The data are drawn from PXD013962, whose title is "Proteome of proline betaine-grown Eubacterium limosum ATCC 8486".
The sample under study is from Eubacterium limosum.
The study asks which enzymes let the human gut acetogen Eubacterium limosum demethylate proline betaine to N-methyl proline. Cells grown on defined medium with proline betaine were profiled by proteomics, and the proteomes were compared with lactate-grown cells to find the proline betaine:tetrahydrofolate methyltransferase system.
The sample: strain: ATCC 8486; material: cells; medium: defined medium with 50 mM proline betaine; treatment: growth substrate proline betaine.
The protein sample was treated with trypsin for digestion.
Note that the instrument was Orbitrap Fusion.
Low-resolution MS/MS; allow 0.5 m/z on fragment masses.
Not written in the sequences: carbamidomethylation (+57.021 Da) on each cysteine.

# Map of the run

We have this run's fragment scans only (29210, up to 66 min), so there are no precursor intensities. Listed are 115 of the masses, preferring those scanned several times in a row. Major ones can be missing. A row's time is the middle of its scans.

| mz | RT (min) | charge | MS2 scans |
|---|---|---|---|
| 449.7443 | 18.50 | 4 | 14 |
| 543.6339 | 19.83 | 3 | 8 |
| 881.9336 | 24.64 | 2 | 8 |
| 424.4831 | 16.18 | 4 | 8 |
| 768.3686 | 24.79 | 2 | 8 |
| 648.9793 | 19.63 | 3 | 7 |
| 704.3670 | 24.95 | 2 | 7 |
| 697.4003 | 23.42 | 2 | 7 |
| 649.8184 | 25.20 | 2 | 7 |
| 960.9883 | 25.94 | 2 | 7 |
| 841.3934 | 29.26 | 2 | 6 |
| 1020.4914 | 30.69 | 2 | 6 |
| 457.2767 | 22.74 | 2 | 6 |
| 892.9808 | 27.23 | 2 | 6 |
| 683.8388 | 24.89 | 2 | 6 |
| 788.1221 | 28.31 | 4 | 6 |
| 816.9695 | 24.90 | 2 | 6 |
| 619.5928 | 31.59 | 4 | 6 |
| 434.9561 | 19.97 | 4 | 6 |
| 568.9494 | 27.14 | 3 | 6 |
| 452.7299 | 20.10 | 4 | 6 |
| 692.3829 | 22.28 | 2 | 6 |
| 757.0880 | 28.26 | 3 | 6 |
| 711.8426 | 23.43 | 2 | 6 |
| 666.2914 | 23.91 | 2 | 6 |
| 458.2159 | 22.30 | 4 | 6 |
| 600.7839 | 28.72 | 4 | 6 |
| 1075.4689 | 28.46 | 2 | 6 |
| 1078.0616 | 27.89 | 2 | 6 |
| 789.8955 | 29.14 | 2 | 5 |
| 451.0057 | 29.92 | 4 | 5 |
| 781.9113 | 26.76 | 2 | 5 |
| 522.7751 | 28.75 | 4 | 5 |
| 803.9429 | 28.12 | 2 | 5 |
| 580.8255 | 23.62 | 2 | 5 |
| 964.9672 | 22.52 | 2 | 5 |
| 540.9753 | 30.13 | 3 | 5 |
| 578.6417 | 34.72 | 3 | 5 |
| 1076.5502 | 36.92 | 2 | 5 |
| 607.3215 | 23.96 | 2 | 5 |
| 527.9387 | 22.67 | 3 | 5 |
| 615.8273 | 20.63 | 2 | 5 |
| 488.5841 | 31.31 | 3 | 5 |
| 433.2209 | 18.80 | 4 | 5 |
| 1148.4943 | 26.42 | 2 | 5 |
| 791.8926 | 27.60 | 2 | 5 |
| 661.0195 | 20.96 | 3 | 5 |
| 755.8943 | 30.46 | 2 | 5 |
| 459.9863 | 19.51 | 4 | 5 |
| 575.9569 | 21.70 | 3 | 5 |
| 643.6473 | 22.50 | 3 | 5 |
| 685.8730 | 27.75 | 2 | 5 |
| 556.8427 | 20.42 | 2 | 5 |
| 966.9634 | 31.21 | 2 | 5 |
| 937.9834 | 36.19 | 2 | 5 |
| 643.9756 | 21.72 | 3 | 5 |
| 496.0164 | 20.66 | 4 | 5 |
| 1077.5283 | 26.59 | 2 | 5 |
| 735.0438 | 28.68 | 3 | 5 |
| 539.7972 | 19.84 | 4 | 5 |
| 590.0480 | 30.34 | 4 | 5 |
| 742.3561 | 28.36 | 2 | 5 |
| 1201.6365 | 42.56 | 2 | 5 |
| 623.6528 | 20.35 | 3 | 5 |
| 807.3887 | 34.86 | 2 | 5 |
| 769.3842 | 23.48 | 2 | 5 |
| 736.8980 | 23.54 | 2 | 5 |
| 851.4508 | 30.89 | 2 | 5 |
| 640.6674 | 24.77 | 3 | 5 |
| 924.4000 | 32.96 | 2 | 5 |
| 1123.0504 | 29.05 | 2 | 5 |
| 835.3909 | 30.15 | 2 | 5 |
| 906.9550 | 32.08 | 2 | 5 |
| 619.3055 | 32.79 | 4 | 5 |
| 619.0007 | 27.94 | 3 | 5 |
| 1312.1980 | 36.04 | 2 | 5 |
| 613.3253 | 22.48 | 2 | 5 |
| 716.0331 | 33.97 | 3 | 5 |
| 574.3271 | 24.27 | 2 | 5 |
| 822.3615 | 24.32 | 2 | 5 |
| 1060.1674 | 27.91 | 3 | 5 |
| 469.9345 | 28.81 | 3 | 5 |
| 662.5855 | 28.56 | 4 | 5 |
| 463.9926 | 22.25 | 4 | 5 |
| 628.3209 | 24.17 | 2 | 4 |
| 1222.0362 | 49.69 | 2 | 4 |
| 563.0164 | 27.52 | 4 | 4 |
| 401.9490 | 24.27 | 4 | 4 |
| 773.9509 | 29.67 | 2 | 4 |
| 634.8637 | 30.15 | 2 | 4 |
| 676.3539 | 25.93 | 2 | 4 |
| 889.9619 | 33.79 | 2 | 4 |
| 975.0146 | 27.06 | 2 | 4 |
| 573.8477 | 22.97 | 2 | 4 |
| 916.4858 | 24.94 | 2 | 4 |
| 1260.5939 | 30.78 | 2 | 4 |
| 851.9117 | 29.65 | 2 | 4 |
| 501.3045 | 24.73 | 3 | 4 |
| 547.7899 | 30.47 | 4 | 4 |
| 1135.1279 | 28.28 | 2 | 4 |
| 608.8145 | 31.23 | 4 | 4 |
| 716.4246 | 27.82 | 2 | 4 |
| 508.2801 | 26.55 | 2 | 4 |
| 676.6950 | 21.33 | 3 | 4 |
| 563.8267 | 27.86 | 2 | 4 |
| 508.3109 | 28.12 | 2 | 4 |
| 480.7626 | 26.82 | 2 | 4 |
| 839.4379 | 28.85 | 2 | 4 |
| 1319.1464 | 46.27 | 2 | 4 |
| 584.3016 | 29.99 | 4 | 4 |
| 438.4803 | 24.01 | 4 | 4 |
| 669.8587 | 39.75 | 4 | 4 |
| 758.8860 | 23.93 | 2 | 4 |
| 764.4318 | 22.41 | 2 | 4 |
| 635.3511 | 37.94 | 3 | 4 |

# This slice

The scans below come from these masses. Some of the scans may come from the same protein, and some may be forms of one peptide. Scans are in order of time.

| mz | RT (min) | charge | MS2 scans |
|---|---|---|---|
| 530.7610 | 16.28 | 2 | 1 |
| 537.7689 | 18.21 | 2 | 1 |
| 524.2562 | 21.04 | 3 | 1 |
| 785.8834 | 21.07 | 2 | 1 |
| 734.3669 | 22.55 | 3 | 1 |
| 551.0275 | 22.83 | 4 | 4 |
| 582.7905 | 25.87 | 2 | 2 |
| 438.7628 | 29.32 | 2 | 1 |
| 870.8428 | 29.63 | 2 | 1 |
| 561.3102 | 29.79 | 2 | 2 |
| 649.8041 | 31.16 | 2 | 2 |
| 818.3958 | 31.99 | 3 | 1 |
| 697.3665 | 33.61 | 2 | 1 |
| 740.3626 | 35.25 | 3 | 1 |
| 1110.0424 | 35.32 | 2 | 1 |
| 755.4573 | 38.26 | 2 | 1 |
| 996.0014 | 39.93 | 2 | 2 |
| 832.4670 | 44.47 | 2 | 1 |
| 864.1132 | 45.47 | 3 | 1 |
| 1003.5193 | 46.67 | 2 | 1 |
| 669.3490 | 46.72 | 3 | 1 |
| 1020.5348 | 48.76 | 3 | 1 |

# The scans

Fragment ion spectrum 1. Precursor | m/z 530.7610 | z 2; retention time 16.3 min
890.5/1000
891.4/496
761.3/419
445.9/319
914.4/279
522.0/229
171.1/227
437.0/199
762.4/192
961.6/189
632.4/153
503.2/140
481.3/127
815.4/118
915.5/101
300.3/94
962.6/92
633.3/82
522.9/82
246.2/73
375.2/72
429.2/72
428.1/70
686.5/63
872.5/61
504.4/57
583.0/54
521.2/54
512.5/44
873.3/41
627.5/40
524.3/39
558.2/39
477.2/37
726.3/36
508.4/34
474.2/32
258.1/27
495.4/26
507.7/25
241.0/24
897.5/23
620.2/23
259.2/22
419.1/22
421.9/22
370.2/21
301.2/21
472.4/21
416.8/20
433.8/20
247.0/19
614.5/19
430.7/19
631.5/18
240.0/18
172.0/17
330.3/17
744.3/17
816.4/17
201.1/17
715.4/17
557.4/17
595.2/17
Match: VAEEEQEVK - 99%
Source protein: Nucleoside triphosphate pyrophosphohydrolase (B2M23_07495, A0AAC9QTG0)
Explained peaks:
mz,ion
246.2,y2
375.2,y3
503.2,y4
632.4,y5
761.3,y6
890.5,y7
445.9,y7²⁺
961.6,y8
481.3,y8²⁺
171.1,b2
300.3,b3
429.2,b4
558.2,b5
686.5,b6
815.4,b7
914.4,b8
872.5,y7-H2O
437.0,y7-H2O²⁺
897.5,b8-NH3
522.0,precursor-H2O²⁺
504.4,y4 13C
633.3,y5 13C
762.4,y6 13C
816.4,b7 13C
873.3,y7-H2O 13C
891.4,y7 13C
915.5,b8 13C
962.6,y8 13C

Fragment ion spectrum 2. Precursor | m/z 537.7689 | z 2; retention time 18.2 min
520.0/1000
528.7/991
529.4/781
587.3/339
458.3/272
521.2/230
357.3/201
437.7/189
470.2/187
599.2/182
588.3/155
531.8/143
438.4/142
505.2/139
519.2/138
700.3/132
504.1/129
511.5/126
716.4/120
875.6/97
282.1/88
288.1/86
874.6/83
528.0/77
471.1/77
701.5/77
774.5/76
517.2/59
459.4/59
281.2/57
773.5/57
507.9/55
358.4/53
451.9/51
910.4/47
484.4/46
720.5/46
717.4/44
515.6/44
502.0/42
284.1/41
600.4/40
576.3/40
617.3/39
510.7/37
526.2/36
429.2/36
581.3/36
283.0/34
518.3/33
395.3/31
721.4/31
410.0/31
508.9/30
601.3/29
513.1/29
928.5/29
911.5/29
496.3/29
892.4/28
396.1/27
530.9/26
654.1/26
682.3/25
Match: EATGEETPLK - 99%
Source protein: Phosphomannomutase/phosphoglucomutase (B2M23_00885, A0AAC9QRH4)
Explained peaks:
mz,ion
357.3,y3
458.3,y4
587.3,y5
716.4,y6
773.5,y7
437.7,y8²⁺
617.3,b6
284.1,b3-H2O
470.2,b5-H2O
599.2,b6-H2O
700.3,b7-H2O
910.4,b9-H2O
528.7,precursor-H2O²⁺
358.4,y3 13C
459.4,y4 13C
471.1,b5-H2O 13C
588.3,y5 13C
600.4,b6-H2O 13C
701.5,b7-H2O 13C
717.4,y6 13C
911.5,b9-H2O 13C

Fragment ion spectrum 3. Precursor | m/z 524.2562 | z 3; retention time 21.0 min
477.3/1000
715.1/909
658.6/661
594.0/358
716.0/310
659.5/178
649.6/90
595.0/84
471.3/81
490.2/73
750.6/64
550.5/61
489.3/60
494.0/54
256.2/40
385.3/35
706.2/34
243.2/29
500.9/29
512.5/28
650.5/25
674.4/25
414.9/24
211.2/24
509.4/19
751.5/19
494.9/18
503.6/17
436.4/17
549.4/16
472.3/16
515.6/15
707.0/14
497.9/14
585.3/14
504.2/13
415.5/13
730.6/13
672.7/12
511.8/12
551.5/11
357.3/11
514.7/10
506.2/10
Match: AAIESIDHGQMEAAK - 99%
Source protein: Amino acid ABC transporter permease (PTZ04_02135, A0ABT5UJH7)
Explained peaks:
mz,ion
494.0,y9²⁺
550.5,y10²⁺
594.0,y11²⁺
658.6,y12²⁺
715.1,y13²⁺
477.3,y13³⁺
750.6,y14²⁺
500.9,y14³⁺
256.2,b3
385.3,b4
649.6,y12-H2O²⁺
471.3,y13-H2O³⁺ or y13-NH3³⁺

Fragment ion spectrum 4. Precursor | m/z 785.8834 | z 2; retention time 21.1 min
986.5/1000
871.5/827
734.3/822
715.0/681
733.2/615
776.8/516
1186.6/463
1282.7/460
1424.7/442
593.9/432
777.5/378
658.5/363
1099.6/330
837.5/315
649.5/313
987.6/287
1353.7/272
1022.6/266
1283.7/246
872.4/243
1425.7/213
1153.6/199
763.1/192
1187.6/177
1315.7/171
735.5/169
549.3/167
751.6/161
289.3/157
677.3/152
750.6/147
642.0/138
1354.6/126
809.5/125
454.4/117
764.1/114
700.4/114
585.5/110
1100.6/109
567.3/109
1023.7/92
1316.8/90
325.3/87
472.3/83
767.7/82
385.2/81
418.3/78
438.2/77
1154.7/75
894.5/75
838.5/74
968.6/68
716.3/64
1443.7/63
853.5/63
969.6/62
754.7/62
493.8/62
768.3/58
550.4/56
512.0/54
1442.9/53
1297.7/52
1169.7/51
The same neutral mass as scan 3, at another charge and at about the same time. Recurring here: that scan's b4, y9²⁺, y11²⁺, y12²⁺, y13²⁺ and y14²⁺.
Match: AAIESIDHGQMEAAK - 99%
Source protein: Amino acid ABC transporter permease (PTZ04_02135, A0ABT5UJH7)
Explained peaks:
mz,ion
289.3,y3
418.3,y4
549.3,y5
734.3,y7
871.5,y8
986.5,y9
493.8,y9²⁺
1099.6,y10
1186.6,y11
593.9,y11²⁺
1315.7,y12
658.5,y12²⁺
715.0,y13²⁺
750.6,y14²⁺
385.2,b4
472.3,b5
585.5,b6
700.4,b7
837.5,b8
894.5,b9
1022.6,b10
512.0,b10²⁺
1153.6,b11
1282.7,b12
642.0,b12²⁺
1353.7,b13
1424.7,b14
716.3,y7-H2O
853.5,y8-H2O
968.6,y9-H2O
1169.7,y11-NH3
1297.7,y12-H2O
454.4,b5-H2O
567.3,b6-H2O
809.5,a8
677.3,y6 or b13²⁺
776.8,precursor-H2O²⁺
735.5,y7 13C
838.5,b8 13C
872.4,y8 13C
987.6,y9 13C
1023.7,b10 13C
1100.6,y10 13C
1154.7,b11 13C
1187.6,y11 13C
1283.7,b12 13C
1316.8,y12 13C
1354.6,b13 13C
1425.7,b14 13C

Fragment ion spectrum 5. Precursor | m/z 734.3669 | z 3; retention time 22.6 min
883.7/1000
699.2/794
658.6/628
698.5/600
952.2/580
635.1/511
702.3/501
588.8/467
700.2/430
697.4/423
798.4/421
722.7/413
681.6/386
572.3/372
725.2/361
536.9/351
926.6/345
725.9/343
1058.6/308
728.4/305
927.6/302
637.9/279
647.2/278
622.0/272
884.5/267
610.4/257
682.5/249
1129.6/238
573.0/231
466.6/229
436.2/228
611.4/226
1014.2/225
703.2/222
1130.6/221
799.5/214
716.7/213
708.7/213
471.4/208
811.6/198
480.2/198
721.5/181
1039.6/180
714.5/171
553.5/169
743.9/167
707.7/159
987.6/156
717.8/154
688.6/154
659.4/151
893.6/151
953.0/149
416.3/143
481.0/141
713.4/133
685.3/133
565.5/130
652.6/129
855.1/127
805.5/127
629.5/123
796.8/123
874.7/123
Match: LNAHGVETHLAMETSGHGAIR - 99%
Source protein: Phosphomannomutase/phosphoglucomutase (B2M23_00885, A0AAC9QRH4)
Explained peaks:
mz,ion
416.3,y4
553.5,y5
610.4,y6
697.4,y7
798.4,y8
1058.6,y10
1129.6,y11
565.5,y11²⁺
622.0,y12²⁺
855.1,y16²⁺
883.7,y17²⁺
952.2,y18²⁺
635.1,y18³⁺
987.6,y19²⁺
436.2,b4
721.5,b7
536.9,b10²⁺
572.3,b11²⁺
637.9,b12²⁺
702.3,b13²⁺
893.6,b17²⁺
1014.2,b20²⁺
728.4,precursor-H2O³⁺
799.5,y8 13C

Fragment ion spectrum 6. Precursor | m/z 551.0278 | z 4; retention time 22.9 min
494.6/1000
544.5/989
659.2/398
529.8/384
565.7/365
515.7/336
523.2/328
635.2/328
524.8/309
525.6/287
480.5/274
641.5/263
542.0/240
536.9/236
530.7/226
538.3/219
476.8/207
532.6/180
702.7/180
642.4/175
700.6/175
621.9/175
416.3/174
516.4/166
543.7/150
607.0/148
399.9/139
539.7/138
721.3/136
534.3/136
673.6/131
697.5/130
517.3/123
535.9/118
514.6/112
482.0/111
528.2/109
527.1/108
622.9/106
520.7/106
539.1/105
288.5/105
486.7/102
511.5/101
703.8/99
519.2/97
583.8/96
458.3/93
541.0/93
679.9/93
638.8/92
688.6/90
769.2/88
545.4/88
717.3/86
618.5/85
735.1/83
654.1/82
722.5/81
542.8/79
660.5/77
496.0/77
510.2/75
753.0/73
The same neutral mass as scan 5, in a different charge state and at about the same time. The peaks in common include scan 5's b7, b10²⁺, y4, y7, y11²⁺, y12²⁺ and y18³⁺.
Match: LNAHGVETHLAMETSGHGAIR - 90%
Source protein: Phosphomannomutase/phosphoglucomutase (B2M23_00885, A0AAC9QRH4)
Explained peaks:
mz,ion
416.3,y4
697.5,y7
529.8,y10²⁺
565.7,y11²⁺
621.9,y12²⁺
494.6,y14³⁺
635.2,y18³⁺
721.3,b7
536.9,b10²⁺
753.0,b14²⁺
722.5,b7 13C

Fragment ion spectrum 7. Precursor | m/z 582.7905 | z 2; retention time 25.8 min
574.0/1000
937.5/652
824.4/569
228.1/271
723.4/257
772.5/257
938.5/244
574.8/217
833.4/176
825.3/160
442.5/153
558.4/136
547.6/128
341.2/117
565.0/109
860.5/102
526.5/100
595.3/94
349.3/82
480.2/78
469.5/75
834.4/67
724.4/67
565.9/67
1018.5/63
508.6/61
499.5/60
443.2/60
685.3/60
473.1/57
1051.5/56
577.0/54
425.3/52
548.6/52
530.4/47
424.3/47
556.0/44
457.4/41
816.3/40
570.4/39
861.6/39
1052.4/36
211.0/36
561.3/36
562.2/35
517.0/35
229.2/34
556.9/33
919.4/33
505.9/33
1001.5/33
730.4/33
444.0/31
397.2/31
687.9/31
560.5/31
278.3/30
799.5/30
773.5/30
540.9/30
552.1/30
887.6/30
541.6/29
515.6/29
Match: INLTQDMAMK - 99%
Source protein: Phosphomannomutase/phosphoglucomutase (B2M23_00885, A0AAC9QRH4)
Explained peaks:
mz,ion
278.3,y2
349.3,y3
480.2,y4
595.3,y5
723.4,y6
824.4,y7
937.5,y8
1051.5,y9
526.5,y9²⁺
228.1,b2
341.2,b3
570.4,b5
685.3,b6
816.3,b7
887.6,b8
1018.5,b9
919.4,y8-H2O
424.3,b4-H2O
425.3,b4-NH3
1001.5,b9-NH3
574.0,precursor-H2O²⁺
724.4,y6 13C
825.3,y7 13C
938.5,y8 13C
1052.4,y9 13C

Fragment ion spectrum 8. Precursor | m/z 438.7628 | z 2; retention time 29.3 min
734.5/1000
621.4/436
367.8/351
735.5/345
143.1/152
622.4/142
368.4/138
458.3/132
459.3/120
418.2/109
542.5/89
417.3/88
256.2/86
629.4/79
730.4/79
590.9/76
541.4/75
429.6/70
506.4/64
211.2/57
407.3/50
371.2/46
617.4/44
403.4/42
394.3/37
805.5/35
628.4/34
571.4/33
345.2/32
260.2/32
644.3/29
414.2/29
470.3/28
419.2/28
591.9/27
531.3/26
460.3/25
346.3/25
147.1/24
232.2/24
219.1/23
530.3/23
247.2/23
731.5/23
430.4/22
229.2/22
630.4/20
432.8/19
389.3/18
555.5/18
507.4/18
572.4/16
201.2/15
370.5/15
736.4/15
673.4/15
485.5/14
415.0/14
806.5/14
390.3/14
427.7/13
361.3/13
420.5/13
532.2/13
Match: AAIDVFLK - 99%
Source protein: Phosphomannomutase/phosphoglucomutase (B2M23_00885, A0AAC9QRH4)
Explained peaks:
mz,ion
147.1,y1
260.2,y2
407.3,y3
506.4,y4
621.4,y5
734.5,y6
367.8,y6²⁺
805.5,y7
143.1,b2
256.2,b3
371.2,b4
470.3,b5
617.4,b6
730.4,b7
507.4,y4 13C
622.4,y5 13C
731.5,b7 13C
735.5,y6 13C
806.5,y7 13C

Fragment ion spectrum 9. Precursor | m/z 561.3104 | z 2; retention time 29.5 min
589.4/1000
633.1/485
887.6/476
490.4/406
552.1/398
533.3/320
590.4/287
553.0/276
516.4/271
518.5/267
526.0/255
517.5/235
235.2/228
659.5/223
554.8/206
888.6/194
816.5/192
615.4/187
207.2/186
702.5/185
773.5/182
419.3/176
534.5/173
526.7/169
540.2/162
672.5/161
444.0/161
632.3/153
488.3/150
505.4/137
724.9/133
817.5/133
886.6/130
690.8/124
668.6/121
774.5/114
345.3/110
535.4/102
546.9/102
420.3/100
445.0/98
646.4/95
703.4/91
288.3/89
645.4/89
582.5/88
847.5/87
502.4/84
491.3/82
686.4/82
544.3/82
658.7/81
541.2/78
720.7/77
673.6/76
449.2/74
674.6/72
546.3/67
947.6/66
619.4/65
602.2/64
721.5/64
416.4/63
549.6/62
Match: YAANIVAMIR - 99%
Source protein: Phosphomannomutase/phosphoglucomutase (B2M23_00885, A0AAC9QRH4)
Explained peaks:
mz,ion
288.3,y2
419.3,y3
490.4,y4
589.4,y5
702.5,y6
887.6,y8
235.2,b2
533.3,b5
632.3,b6
947.6,b9
516.4,b5-NH3
615.4,b6-NH3
686.4,b7-NH3
207.2,a2
816.5,y7 or b8-H2O
552.1,precursor-H2O²⁺
491.3,y4 13C
590.4,y5 13C
888.6,y8 13C

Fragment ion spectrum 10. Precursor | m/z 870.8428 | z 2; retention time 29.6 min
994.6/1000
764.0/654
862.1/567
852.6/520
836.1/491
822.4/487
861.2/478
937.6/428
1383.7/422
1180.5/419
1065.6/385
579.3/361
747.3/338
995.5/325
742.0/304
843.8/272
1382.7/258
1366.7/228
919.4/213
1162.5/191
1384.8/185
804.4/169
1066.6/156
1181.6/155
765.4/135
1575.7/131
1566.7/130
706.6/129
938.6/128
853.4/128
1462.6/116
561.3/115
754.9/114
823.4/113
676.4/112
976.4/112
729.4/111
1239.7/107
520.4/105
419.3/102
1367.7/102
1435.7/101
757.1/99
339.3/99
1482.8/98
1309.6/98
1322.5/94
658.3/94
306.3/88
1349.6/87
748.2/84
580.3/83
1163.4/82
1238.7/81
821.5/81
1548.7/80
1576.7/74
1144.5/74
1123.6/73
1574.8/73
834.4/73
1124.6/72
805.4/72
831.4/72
Match: VDCGEDAGN[+0.9840]GWCLMR - 99%
Source protein: Phosphomannomutase/phosphoglucomutase (B2M23_00885, A0AAC9QRH4)
Explained peaks:
mz,ion
306.3,y2
419.3,y3
579.3,y4
765.4,y5
822.4,y6
937.6,y7
994.6,y8
1065.6,y9
1180.5,y10
1309.6,y11
1366.7,y12
764.0,y13²⁺
821.5,y14²⁺
676.4,b6
747.3,b7
804.4,b8
919.4,b9
976.4,b10
1162.5,b11
1322.5,b12
1435.7,b13
1566.7,b14
1349.6,y12-NH3
754.9,y13-H2O²⁺
658.3,b6-H2O
729.4,b7-H2O
1144.5,b11-H2O
1548.7,b14-H2O
561.3,b5 or y4-H2O
862.1,precursor-H2O²⁺
580.3,y4 13C
748.2,b7 13C
823.4,y6 13C
938.6,y7 13C
995.5,y8 13C
1066.6,y9 13C
1163.4,b11 13C
1181.6,y10 13C
1367.7,y12 13C

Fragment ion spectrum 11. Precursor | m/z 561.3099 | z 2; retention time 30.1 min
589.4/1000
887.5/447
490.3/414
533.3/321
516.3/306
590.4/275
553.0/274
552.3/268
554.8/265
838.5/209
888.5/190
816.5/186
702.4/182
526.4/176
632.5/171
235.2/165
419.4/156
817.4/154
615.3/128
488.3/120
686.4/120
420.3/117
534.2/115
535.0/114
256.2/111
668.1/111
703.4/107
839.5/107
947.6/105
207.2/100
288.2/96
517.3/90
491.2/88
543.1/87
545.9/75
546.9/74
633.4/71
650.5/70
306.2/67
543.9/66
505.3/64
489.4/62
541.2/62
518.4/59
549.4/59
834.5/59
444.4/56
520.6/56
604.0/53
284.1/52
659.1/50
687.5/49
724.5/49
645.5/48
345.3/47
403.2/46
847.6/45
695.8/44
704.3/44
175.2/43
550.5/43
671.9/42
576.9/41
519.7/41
Same precursor as scan 9. The peaks in common include scan 9's b6, b9, y2, y3, y4, y5, y6 and y8.
Match: YAANIVAMIR - 99%
Source protein: Phosphomannomutase/phosphoglucomutase (B2M23_00885, A0AAC9QRH4)
Explained peaks:
mz,ion
175.2,y1
288.2,y2
419.4,y3
490.3,y4
589.4,y5
702.4,y6
816.5,y7
887.5,y8
444.4,y8²⁺
235.2,b2
306.2,b3
420.3,b4
533.3,b5
632.5,b6
834.5,b8
947.6,b9
403.2,b4-NH3
516.3,b5-NH3
615.3,b6-NH3
686.4,b7-NH3
207.2,a2
505.3,a5
552.3,precursor-H2O²⁺
491.2,y4 13C
517.3,b5-NH3 13C
534.2,b5 13C
590.4,y5 13C
633.4,b6 13C
687.5,b7-NH3 13C
888.5,y8 13C

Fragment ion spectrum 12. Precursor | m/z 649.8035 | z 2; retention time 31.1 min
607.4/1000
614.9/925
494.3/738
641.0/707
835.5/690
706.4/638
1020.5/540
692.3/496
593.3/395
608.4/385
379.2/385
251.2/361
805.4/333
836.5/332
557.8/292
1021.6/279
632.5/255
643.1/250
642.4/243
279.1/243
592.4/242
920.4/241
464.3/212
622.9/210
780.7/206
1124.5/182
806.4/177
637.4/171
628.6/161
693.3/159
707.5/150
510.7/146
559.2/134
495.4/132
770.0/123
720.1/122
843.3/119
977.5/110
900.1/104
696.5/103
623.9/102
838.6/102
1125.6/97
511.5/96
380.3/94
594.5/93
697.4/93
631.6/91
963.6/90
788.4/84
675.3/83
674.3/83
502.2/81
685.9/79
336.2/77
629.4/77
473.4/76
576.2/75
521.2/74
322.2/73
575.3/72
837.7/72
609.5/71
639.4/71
Match: DYGQEVLDGFR - 99%
Source protein: Phosphomannomutase/phosphoglucomutase (B2M23_00885, A0AAC9QRH4)
Explained peaks:
mz,ion
322.2,y2
379.2,y3
494.3,y4
607.4,y5
706.4,y6
835.5,y7
963.6,y8
1020.5,y9
510.7,y9²⁺
592.4,y10²⁺
279.1,b2
336.2,b3
464.3,b4
593.3,b5
692.3,b6
805.4,b7
920.4,b8
977.5,b9
1124.5,b10
473.4,y8-H2O²⁺
575.3,b5-H2O
576.2,b5-NH3
674.3,b6-H2O
675.3,b6-NH3
788.4,b7-NH3
251.2,a2
641.0,precursor-H2O²⁺
380.3,y3 13C
495.4,y4 13C
594.5,b5 13C
608.4,y5 13C
693.3,b6 13C
707.5,y6 13C
806.4,b7 13C
836.5,y7 13C
1021.6,y9 13C
1125.6,b10 13C

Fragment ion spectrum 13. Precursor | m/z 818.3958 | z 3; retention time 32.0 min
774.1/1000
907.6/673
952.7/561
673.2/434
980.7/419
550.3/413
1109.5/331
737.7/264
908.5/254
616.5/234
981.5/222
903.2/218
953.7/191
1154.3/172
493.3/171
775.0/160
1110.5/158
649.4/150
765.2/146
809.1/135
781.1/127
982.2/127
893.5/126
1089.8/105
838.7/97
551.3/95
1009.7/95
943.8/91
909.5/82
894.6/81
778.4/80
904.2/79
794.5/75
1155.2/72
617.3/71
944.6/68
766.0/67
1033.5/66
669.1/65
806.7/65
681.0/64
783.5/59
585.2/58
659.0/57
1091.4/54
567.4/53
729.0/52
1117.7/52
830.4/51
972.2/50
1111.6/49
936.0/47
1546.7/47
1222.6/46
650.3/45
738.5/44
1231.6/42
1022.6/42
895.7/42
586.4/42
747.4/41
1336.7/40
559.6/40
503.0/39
Match: MSLHDPIIPLNIESDEVGGCEK - 99%
Source protein: Phosphomannomutase/phosphoglucomutase (B2M23_00885, A0AAC9QRH4)
Explained peaks:
mz,ion
493.3,y4
550.3,y5
649.4,y6
778.4,y7
893.5,y8
1109.5,y10
1222.6,y11
1336.7,y12
669.1,y12²⁺
1546.7,y14
774.1,y14²⁺
830.4,y15²⁺
794.5,b7
907.6,b8
503.0,b9²⁺
1117.7,b10
1231.6,b11
616.5,b11²⁺
673.2,b12²⁺
737.7,b13²⁺
781.1,b14²⁺
838.7,b15²⁺
903.2,b16²⁺
952.7,b17²⁺
1009.7,b19²⁺
1089.8,b20²⁺
1154.3,b21²⁺
943.8,b17-H2O²⁺
980.7,y9 or b18²⁺
551.3,y5 13C
650.3,y6 13C
894.6,y8 13C
908.5,b8 13C
1110.5,y10 13C

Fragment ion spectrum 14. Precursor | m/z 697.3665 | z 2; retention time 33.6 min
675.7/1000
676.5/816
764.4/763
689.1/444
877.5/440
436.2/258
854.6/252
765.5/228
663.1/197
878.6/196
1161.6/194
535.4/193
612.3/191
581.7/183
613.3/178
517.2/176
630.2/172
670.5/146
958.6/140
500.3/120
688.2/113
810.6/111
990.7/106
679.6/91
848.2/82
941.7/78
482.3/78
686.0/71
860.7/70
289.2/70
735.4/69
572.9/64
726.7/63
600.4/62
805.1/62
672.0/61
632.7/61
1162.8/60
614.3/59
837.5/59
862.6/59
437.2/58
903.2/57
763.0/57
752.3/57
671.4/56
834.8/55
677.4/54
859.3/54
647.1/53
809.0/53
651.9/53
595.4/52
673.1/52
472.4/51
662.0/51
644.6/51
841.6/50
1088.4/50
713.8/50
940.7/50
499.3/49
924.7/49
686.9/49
Match: TMGNLITQVFNR - 99%
Source protein: Nucleoside triphosphate pyrophosphohydrolase (B2M23_07495, A0AAC9QTG0)
Explained peaks:
mz,ion
289.2,y2
436.2,y3
535.4,y4
663.1,y5
764.4,y6
877.5,y7
990.7,y8
1161.6,y10
581.7,y10²⁺
517.2,b5
630.2,b6
958.6,b9
499.3,b5-H2O
500.3,b5-NH3
612.3,b6-H2O
688.2,precursor-H2O²⁺
437.2,y3 13C
765.5,y6 13C
878.6,y7 13C

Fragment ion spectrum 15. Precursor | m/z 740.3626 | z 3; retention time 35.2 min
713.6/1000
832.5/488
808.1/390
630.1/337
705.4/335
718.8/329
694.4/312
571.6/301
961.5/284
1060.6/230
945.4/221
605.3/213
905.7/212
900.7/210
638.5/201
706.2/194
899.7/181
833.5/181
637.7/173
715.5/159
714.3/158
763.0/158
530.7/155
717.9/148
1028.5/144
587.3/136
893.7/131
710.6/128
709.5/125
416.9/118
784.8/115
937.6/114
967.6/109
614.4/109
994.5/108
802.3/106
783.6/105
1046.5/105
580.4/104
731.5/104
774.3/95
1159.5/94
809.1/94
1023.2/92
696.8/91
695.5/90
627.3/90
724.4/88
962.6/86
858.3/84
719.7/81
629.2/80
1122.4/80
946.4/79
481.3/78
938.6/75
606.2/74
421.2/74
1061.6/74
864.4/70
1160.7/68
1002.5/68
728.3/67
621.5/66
Match: FAEEQPGWTIVEPNFEGIR - 90%
Source protein: Phosphomannomutase/phosphoglucomutase (B2M23_00885, A0AAC9QRH4)
Explained peaks:
mz,ion
832.5,y7
416.9,y7²⁺
961.5,y8
481.3,y8²⁺
1060.6,y9
530.7,y9²⁺
808.1,y14²⁺
605.3,b5
945.4,b8
1046.5,b9
1159.5,b10
580.4,b10²⁺
630.1,b11²⁺
694.4,b12²⁺
1023.2,b18²⁺
571.6,b10-H2O²⁺
864.4,b15-H2O²⁺
587.3,y10²⁺ or b5-H2O
606.2,b5 13C
833.5,y7 13C
946.4,b8 13C
962.6,y8 13C
1061.6,y9 13C

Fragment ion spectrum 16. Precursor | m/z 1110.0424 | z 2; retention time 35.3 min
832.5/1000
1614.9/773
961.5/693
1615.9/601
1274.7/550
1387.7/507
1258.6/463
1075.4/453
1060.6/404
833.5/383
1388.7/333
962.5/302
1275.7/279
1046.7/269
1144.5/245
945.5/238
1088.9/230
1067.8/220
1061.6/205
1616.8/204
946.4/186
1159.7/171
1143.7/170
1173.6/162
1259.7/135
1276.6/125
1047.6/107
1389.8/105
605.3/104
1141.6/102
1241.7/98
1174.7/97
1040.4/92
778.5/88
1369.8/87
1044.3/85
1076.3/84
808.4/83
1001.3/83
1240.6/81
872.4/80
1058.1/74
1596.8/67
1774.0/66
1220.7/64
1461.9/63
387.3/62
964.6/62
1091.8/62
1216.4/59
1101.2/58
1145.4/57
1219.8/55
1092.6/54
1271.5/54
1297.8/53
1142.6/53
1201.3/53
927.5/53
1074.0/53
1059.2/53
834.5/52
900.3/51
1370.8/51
The same neutral mass as scan 15, in a different charge state and at about the same time. Recurring here: that scan's b5, b8, b10, y7, y8 and y9.
Match: FAEEQPGWTIVEPNFEGIR - 90%
Source protein: Phosphomannomutase/phosphoglucomutase (B2M23_00885, A0AAC9QRH4)
Explained peaks:
mz,ion
832.5,y7
961.5,y8
1060.6,y9
1173.6,y10
1274.7,y11
1614.9,y14
1001.3,y17²⁺
605.3,b5
945.5,b8
1159.7,b10
1258.6,b11
1387.7,b12
1596.8,y14-H2O
1141.6,b10-H2O
1240.6,b11-H2O
1241.7,b11-NH3
1369.8,b12-H2O
1101.2,precursor-H2O²⁺
833.5,y7 13C
962.5,y8 13C
1061.6,y9 13C
1174.7,y10 13C
1259.7,b11 13C
1275.7,y11 13C
1388.7,b12 13C
1615.9,y14 13C

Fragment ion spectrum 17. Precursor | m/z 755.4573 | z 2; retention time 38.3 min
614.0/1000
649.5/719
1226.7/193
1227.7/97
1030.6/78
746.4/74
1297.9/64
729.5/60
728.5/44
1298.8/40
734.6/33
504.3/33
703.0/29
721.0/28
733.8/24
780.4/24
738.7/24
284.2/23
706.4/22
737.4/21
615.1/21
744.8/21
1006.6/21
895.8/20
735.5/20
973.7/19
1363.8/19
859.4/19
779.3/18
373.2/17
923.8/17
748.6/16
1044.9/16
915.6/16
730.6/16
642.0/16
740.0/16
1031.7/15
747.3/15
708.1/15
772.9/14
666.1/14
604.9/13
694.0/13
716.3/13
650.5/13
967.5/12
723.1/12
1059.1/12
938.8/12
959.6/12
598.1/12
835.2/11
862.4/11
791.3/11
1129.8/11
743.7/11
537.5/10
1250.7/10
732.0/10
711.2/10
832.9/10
Match: LVAPVGNELIMLLK - 99%
Source protein: Amino acid ABC transporter permease (PTZ04_02135, A0ABT5UJH7)
Explained peaks:
mz,ion
504.3,y4
1030.6,y9
1226.7,y11
614.0,y11²⁺
1297.9,y12
649.5,y12²⁺
284.2,b3
780.4,b8
1006.6,b10
746.4,precursor-H2O²⁺
1031.7,y9 13C
1227.7,y11 13C
1298.8,y12 13C

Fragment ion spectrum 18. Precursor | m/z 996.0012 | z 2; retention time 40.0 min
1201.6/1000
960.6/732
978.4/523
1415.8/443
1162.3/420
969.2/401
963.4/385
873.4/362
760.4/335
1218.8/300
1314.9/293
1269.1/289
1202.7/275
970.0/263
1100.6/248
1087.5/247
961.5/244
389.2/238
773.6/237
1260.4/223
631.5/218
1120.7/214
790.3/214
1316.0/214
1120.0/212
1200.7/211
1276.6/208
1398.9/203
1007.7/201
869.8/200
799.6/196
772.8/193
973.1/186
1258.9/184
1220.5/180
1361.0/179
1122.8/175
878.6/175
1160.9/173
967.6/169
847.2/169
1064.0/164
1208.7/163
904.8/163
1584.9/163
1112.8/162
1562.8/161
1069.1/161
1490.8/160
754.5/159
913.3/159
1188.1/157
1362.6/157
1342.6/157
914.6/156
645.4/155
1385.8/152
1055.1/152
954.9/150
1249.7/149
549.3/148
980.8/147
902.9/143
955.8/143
Match: EEGLFTINDVLEEINQK - 99%
Source protein: Nucleoside triphosphate pyrophosphohydrolase (B2M23_07495, A0AAC9QTG0)
Explained peaks:
mz,ion
389.2,y3
631.5,y5
760.4,y6
873.4,y7
1087.5,y9
1201.6,y10
1415.8,y12
1562.8,y13
790.3,b7
1100.6,b10-H2O
1342.6,b12-H2O
1202.7,y10 13C

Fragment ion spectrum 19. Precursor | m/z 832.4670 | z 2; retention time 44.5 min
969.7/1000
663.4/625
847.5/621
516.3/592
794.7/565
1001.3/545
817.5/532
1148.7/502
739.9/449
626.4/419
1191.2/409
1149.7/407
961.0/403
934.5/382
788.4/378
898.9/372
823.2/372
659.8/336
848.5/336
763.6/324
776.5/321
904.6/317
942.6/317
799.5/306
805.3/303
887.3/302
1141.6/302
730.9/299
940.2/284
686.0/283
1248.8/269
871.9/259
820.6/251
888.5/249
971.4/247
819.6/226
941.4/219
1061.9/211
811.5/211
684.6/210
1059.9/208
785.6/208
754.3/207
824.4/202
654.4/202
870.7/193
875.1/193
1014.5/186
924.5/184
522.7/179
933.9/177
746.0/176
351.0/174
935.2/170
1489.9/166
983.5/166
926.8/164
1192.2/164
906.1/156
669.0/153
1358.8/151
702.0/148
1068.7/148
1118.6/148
Match: DTSLVSTIALFDLLR - 99%
Source protein: Amino acid ABC transporter permease (PTZ04_02135, A0ABT5UJH7)
Explained peaks:
mz,ion
663.4,y5
776.5,y6
847.5,y7
1148.7,y10
817.5,b8
1489.9,b14
799.5,b8-H2O
983.5,b10-H2O
1358.8,b13-H2O
516.3,y4 or b5
823.2,precursor-H2O²⁺
848.5,y7 13C
1149.7,y10 13C

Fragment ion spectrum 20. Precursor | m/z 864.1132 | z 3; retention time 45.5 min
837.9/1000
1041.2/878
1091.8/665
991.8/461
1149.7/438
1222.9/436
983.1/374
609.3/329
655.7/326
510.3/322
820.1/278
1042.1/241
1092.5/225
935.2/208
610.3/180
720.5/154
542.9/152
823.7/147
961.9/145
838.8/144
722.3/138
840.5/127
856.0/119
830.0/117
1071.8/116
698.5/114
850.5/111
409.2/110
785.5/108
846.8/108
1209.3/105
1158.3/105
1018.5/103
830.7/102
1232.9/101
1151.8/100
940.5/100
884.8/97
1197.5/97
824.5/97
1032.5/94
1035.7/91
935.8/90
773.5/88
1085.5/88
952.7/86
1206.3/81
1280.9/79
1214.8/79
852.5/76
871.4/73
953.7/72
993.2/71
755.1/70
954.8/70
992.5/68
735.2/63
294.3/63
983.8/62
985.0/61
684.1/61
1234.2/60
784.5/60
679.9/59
Match: DGGLNKEDIAAILEQAETIVTDFK - 99%
Source protein: Phosphomannomutase/phosphoglucomutase (B2M23_00885, A0AAC9QRH4)
Explained peaks:
mz,ion
294.3,y2
409.2,y3
510.3,y4
609.3,y5
722.3,y6
952.7,y8
1151.8,y10
1280.9,y11
542.9,b11²⁺
1197.5,b12
655.7,b13²⁺
720.5,b14²⁺
784.5,b15²⁺
820.1,b16²⁺
884.8,b17²⁺
935.2,b18²⁺
991.8,b19²⁺
1041.2,b20²⁺
1091.8,b21²⁺
1222.9,b23²⁺

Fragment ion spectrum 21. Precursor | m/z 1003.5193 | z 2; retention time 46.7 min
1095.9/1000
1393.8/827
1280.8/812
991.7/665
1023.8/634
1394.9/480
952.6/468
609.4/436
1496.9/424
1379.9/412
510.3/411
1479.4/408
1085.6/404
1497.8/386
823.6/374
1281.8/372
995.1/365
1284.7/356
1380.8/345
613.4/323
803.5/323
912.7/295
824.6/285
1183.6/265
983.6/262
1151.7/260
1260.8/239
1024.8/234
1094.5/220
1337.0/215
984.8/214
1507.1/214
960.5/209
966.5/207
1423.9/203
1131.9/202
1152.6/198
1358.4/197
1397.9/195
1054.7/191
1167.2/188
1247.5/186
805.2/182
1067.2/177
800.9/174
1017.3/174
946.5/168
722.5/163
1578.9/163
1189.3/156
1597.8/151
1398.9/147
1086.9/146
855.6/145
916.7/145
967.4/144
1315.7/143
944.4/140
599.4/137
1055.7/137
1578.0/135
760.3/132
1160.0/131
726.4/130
Against scan 20, this peptide measures about 584.29 Da lighter. Recurring here: that scan's y4, y5, y6, y8, y10 and y11. Moved by the same mass: scan 20's b12 to 613.4 (b6 here).
Match: EDIAAILEQAETIVTDFK - 99%
Source protein: Phosphomannomutase/phosphoglucomutase (B2M23_00885, A0AAC9QRH4)
Explained peaks:
mz,ion
510.3,y4
609.4,y5
722.5,y6
823.6,y7
952.6,y8
1023.8,y9
1151.7,y10
1280.8,y11
1393.8,y12
1578.0,y14
613.4,b6
726.4,b7
855.6,b8
983.6,b9
1054.7,b10
1183.6,b11
1284.7,b12
1397.9,b13
1496.9,b14
1597.8,b15
966.5,b9-NH3
967.4,b9-NH3 13C
1024.8,y9 13C
1055.7,b10 13C
1152.6,y10 13C
1281.8,y11 13C
1394.9,y12 13C
1398.9,b13 13C
1497.8,b14 13C
1578.9,y14 13C

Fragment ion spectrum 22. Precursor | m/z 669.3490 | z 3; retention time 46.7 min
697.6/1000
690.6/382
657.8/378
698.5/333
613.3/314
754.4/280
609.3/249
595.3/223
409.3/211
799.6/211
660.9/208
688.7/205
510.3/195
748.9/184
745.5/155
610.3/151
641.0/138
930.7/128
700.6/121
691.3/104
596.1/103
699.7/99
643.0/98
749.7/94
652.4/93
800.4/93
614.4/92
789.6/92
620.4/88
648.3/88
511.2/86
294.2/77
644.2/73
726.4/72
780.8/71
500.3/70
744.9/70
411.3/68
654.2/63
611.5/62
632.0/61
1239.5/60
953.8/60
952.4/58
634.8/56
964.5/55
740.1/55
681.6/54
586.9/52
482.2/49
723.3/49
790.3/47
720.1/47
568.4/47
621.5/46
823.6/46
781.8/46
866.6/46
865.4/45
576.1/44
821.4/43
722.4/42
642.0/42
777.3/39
Same neutral mass as scan 21, at another charge and at about the same time. Shared peaks include scan 21's b6, b7, y4, y5, y6, y7 and y8.
Match: EDIAAILEQAETIVTDFK - 99%
Source protein: Phosphomannomutase/phosphoglucomutase (B2M23_00885, A0AAC9QRH4)
Explained peaks:
mz,ion
294.2,y2
409.3,y3
510.3,y4
609.3,y5
722.4,y6
823.6,y7
952.4,y8
641.0,y11²⁺
697.6,y12²⁺
789.6,y14²⁺
500.3,b5
613.3,b6
726.4,b7
643.0,b12²⁺
748.9,b14²⁺
799.6,b15²⁺
930.7,b17²⁺
411.3,b4-H2O
482.2,b5-H2O
595.3,b6-H2O
690.6,b13-H2O²⁺
740.1,b14-H2O²⁺
511.2,y4 13C
596.1,b6-H2O 13C
614.4,b6 13C

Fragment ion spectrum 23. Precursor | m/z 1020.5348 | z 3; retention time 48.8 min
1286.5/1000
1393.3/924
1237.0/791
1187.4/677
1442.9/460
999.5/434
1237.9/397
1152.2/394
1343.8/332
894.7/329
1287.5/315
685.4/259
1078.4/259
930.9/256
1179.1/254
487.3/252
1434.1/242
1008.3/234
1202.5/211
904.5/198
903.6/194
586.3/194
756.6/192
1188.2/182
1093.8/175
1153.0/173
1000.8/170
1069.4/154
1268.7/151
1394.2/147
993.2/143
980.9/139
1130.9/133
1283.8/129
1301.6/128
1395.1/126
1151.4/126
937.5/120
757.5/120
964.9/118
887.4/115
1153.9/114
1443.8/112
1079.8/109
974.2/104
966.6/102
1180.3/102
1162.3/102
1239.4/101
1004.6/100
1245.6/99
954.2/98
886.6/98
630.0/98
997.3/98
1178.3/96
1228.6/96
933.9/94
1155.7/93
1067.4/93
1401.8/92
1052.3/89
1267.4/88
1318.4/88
Match: AEILSECPDKLEEELGDLLFAVVNVVR as its M+2 isotope - 90%
Source protein: Nucleoside triphosphate pyrophosphohydrolase (B2M23_07495, A0AAC9QTG0)
Explained peaks:
mz,ion
487.3,y4
586.3,y5
685.4,y6
756.6,y7
903.6,y8
1079.8,y19²⁺
964.9,b17²⁺
1187.4,b21²⁺
1237.0,b22²⁺
1286.5,b23²⁺
886.6,y8-NH3
1283.8,y12-H2O
757.5,y7 13C

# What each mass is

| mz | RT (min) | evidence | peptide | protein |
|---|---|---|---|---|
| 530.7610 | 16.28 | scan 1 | VAEEEQEVK | Nucleoside triphosphate pyrophosphohydrolase (A0AAC9QTG0) |
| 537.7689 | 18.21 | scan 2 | EATGEETPLK | Phosphomannomutase/phosphoglucomutase (A0AAC9QRH4) |
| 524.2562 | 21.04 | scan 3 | AAIESIDHGQMEAAK | Amino acid ABC transporter permease (A0ABT5UJH7) |
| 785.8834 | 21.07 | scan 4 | AAIESIDHGQMEAAK | Amino acid ABC transporter permease (A0ABT5UJH7) |
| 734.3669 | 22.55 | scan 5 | LNAHGVETHLAMETSGHGAIR | Phosphomannomutase/phosphoglucomutase (A0AAC9QRH4) |
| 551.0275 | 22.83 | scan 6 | LNAHGVETHLAMETSGHGAIR | Phosphomannomutase/phosphoglucomutase (A0AAC9QRH4) |
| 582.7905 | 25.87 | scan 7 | INLTQDMAMK | Phosphomannomutase/phosphoglucomutase (A0AAC9QRH4) |
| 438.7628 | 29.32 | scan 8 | AAIDVFLK | Phosphomannomutase/phosphoglucomutase (A0AAC9QRH4) |
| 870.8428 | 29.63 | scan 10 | VDCGEDAGN[+0.9840]GWCLMR | Phosphomannomutase/phosphoglucomutase (A0AAC9QRH4) |
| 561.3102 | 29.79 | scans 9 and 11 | YAANIVAMIR | Phosphomannomutase/phosphoglucomutase (A0AAC9QRH4) |
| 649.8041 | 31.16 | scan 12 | DYGQEVLDGFR | Phosphomannomutase/phosphoglucomutase (A0AAC9QRH4) |
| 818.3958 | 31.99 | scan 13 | MSLHDPIIPLNIESDEVGGCEK | Phosphomannomutase/phosphoglucomutase (A0AAC9QRH4) |
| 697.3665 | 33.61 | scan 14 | TMGNLITQVFNR | Nucleoside triphosphate pyrophosphohydrolase (A0AAC9QTG0) |
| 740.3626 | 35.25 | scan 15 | FAEEQPGWTIVEPNFEGIR | Phosphomannomutase/phosphoglucomutase (A0AAC9QRH4) |
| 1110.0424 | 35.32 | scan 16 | FAEEQPGWTIVEPNFEGIR | Phosphomannomutase/phosphoglucomutase (A0AAC9QRH4) |
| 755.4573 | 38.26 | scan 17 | LVAPVGNELIMLLK | Amino acid ABC transporter permease (A0ABT5UJH7) |
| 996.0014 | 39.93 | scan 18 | EEGLFTINDVLEEINQK | Nucleoside triphosphate pyrophosphohydrolase (A0AAC9QTG0) |
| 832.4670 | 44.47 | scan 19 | DTSLVSTIALFDLLR | Amino acid ABC transporter permease (A0ABT5UJH7) |
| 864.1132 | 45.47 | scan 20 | DGGLNKEDIAAILEQAETIVTDFK | Phosphomannomutase/phosphoglucomutase (A0AAC9QRH4) |
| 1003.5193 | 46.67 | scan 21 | EDIAAILEQAETIVTDFK | Phosphomannomutase/phosphoglucomutase (A0AAC9QRH4) |
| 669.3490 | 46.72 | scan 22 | EDIAAILEQAETIVTDFK | Phosphomannomutase/phosphoglucomutase (A0AAC9QRH4) |
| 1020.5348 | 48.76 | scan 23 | AEILSECPDKLEEELGDLLFAVVNVVR as its M+2 isotope | Nucleoside triphosphate pyrophosphohydrolase (A0AAC9QTG0) |

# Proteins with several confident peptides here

- Scans 1, 14, 18 and 23: 4 peptides of Nucleoside triphosphate pyrophosphohydrolase (B2M23_07495, A0AAC9QTG0). These scans cover residues 154-165, 301-317 and 395-430 of its 485 residues.
- Scans 2, 5, 6, 7, 8, 9, 10, 11, 12, 13, 15, 16, 20, 21 and 22: 11 peptides of Phosphomannomutase/phosphoglucomutase (B2M23_00885, A0AAC9QRH4). These scans cover residues 28-37, 131-154, 168-187, 335-355, 411-421, 423-478 and 481-488 of its 494 residues.
- Scans 3, 4, 17 and 19: 3 peptides of Amino acid ABC transporter permease (PTZ04_02135, A0ABT5UJH7). These scans cover residues 111-125 and 147-175 of its 221 residues.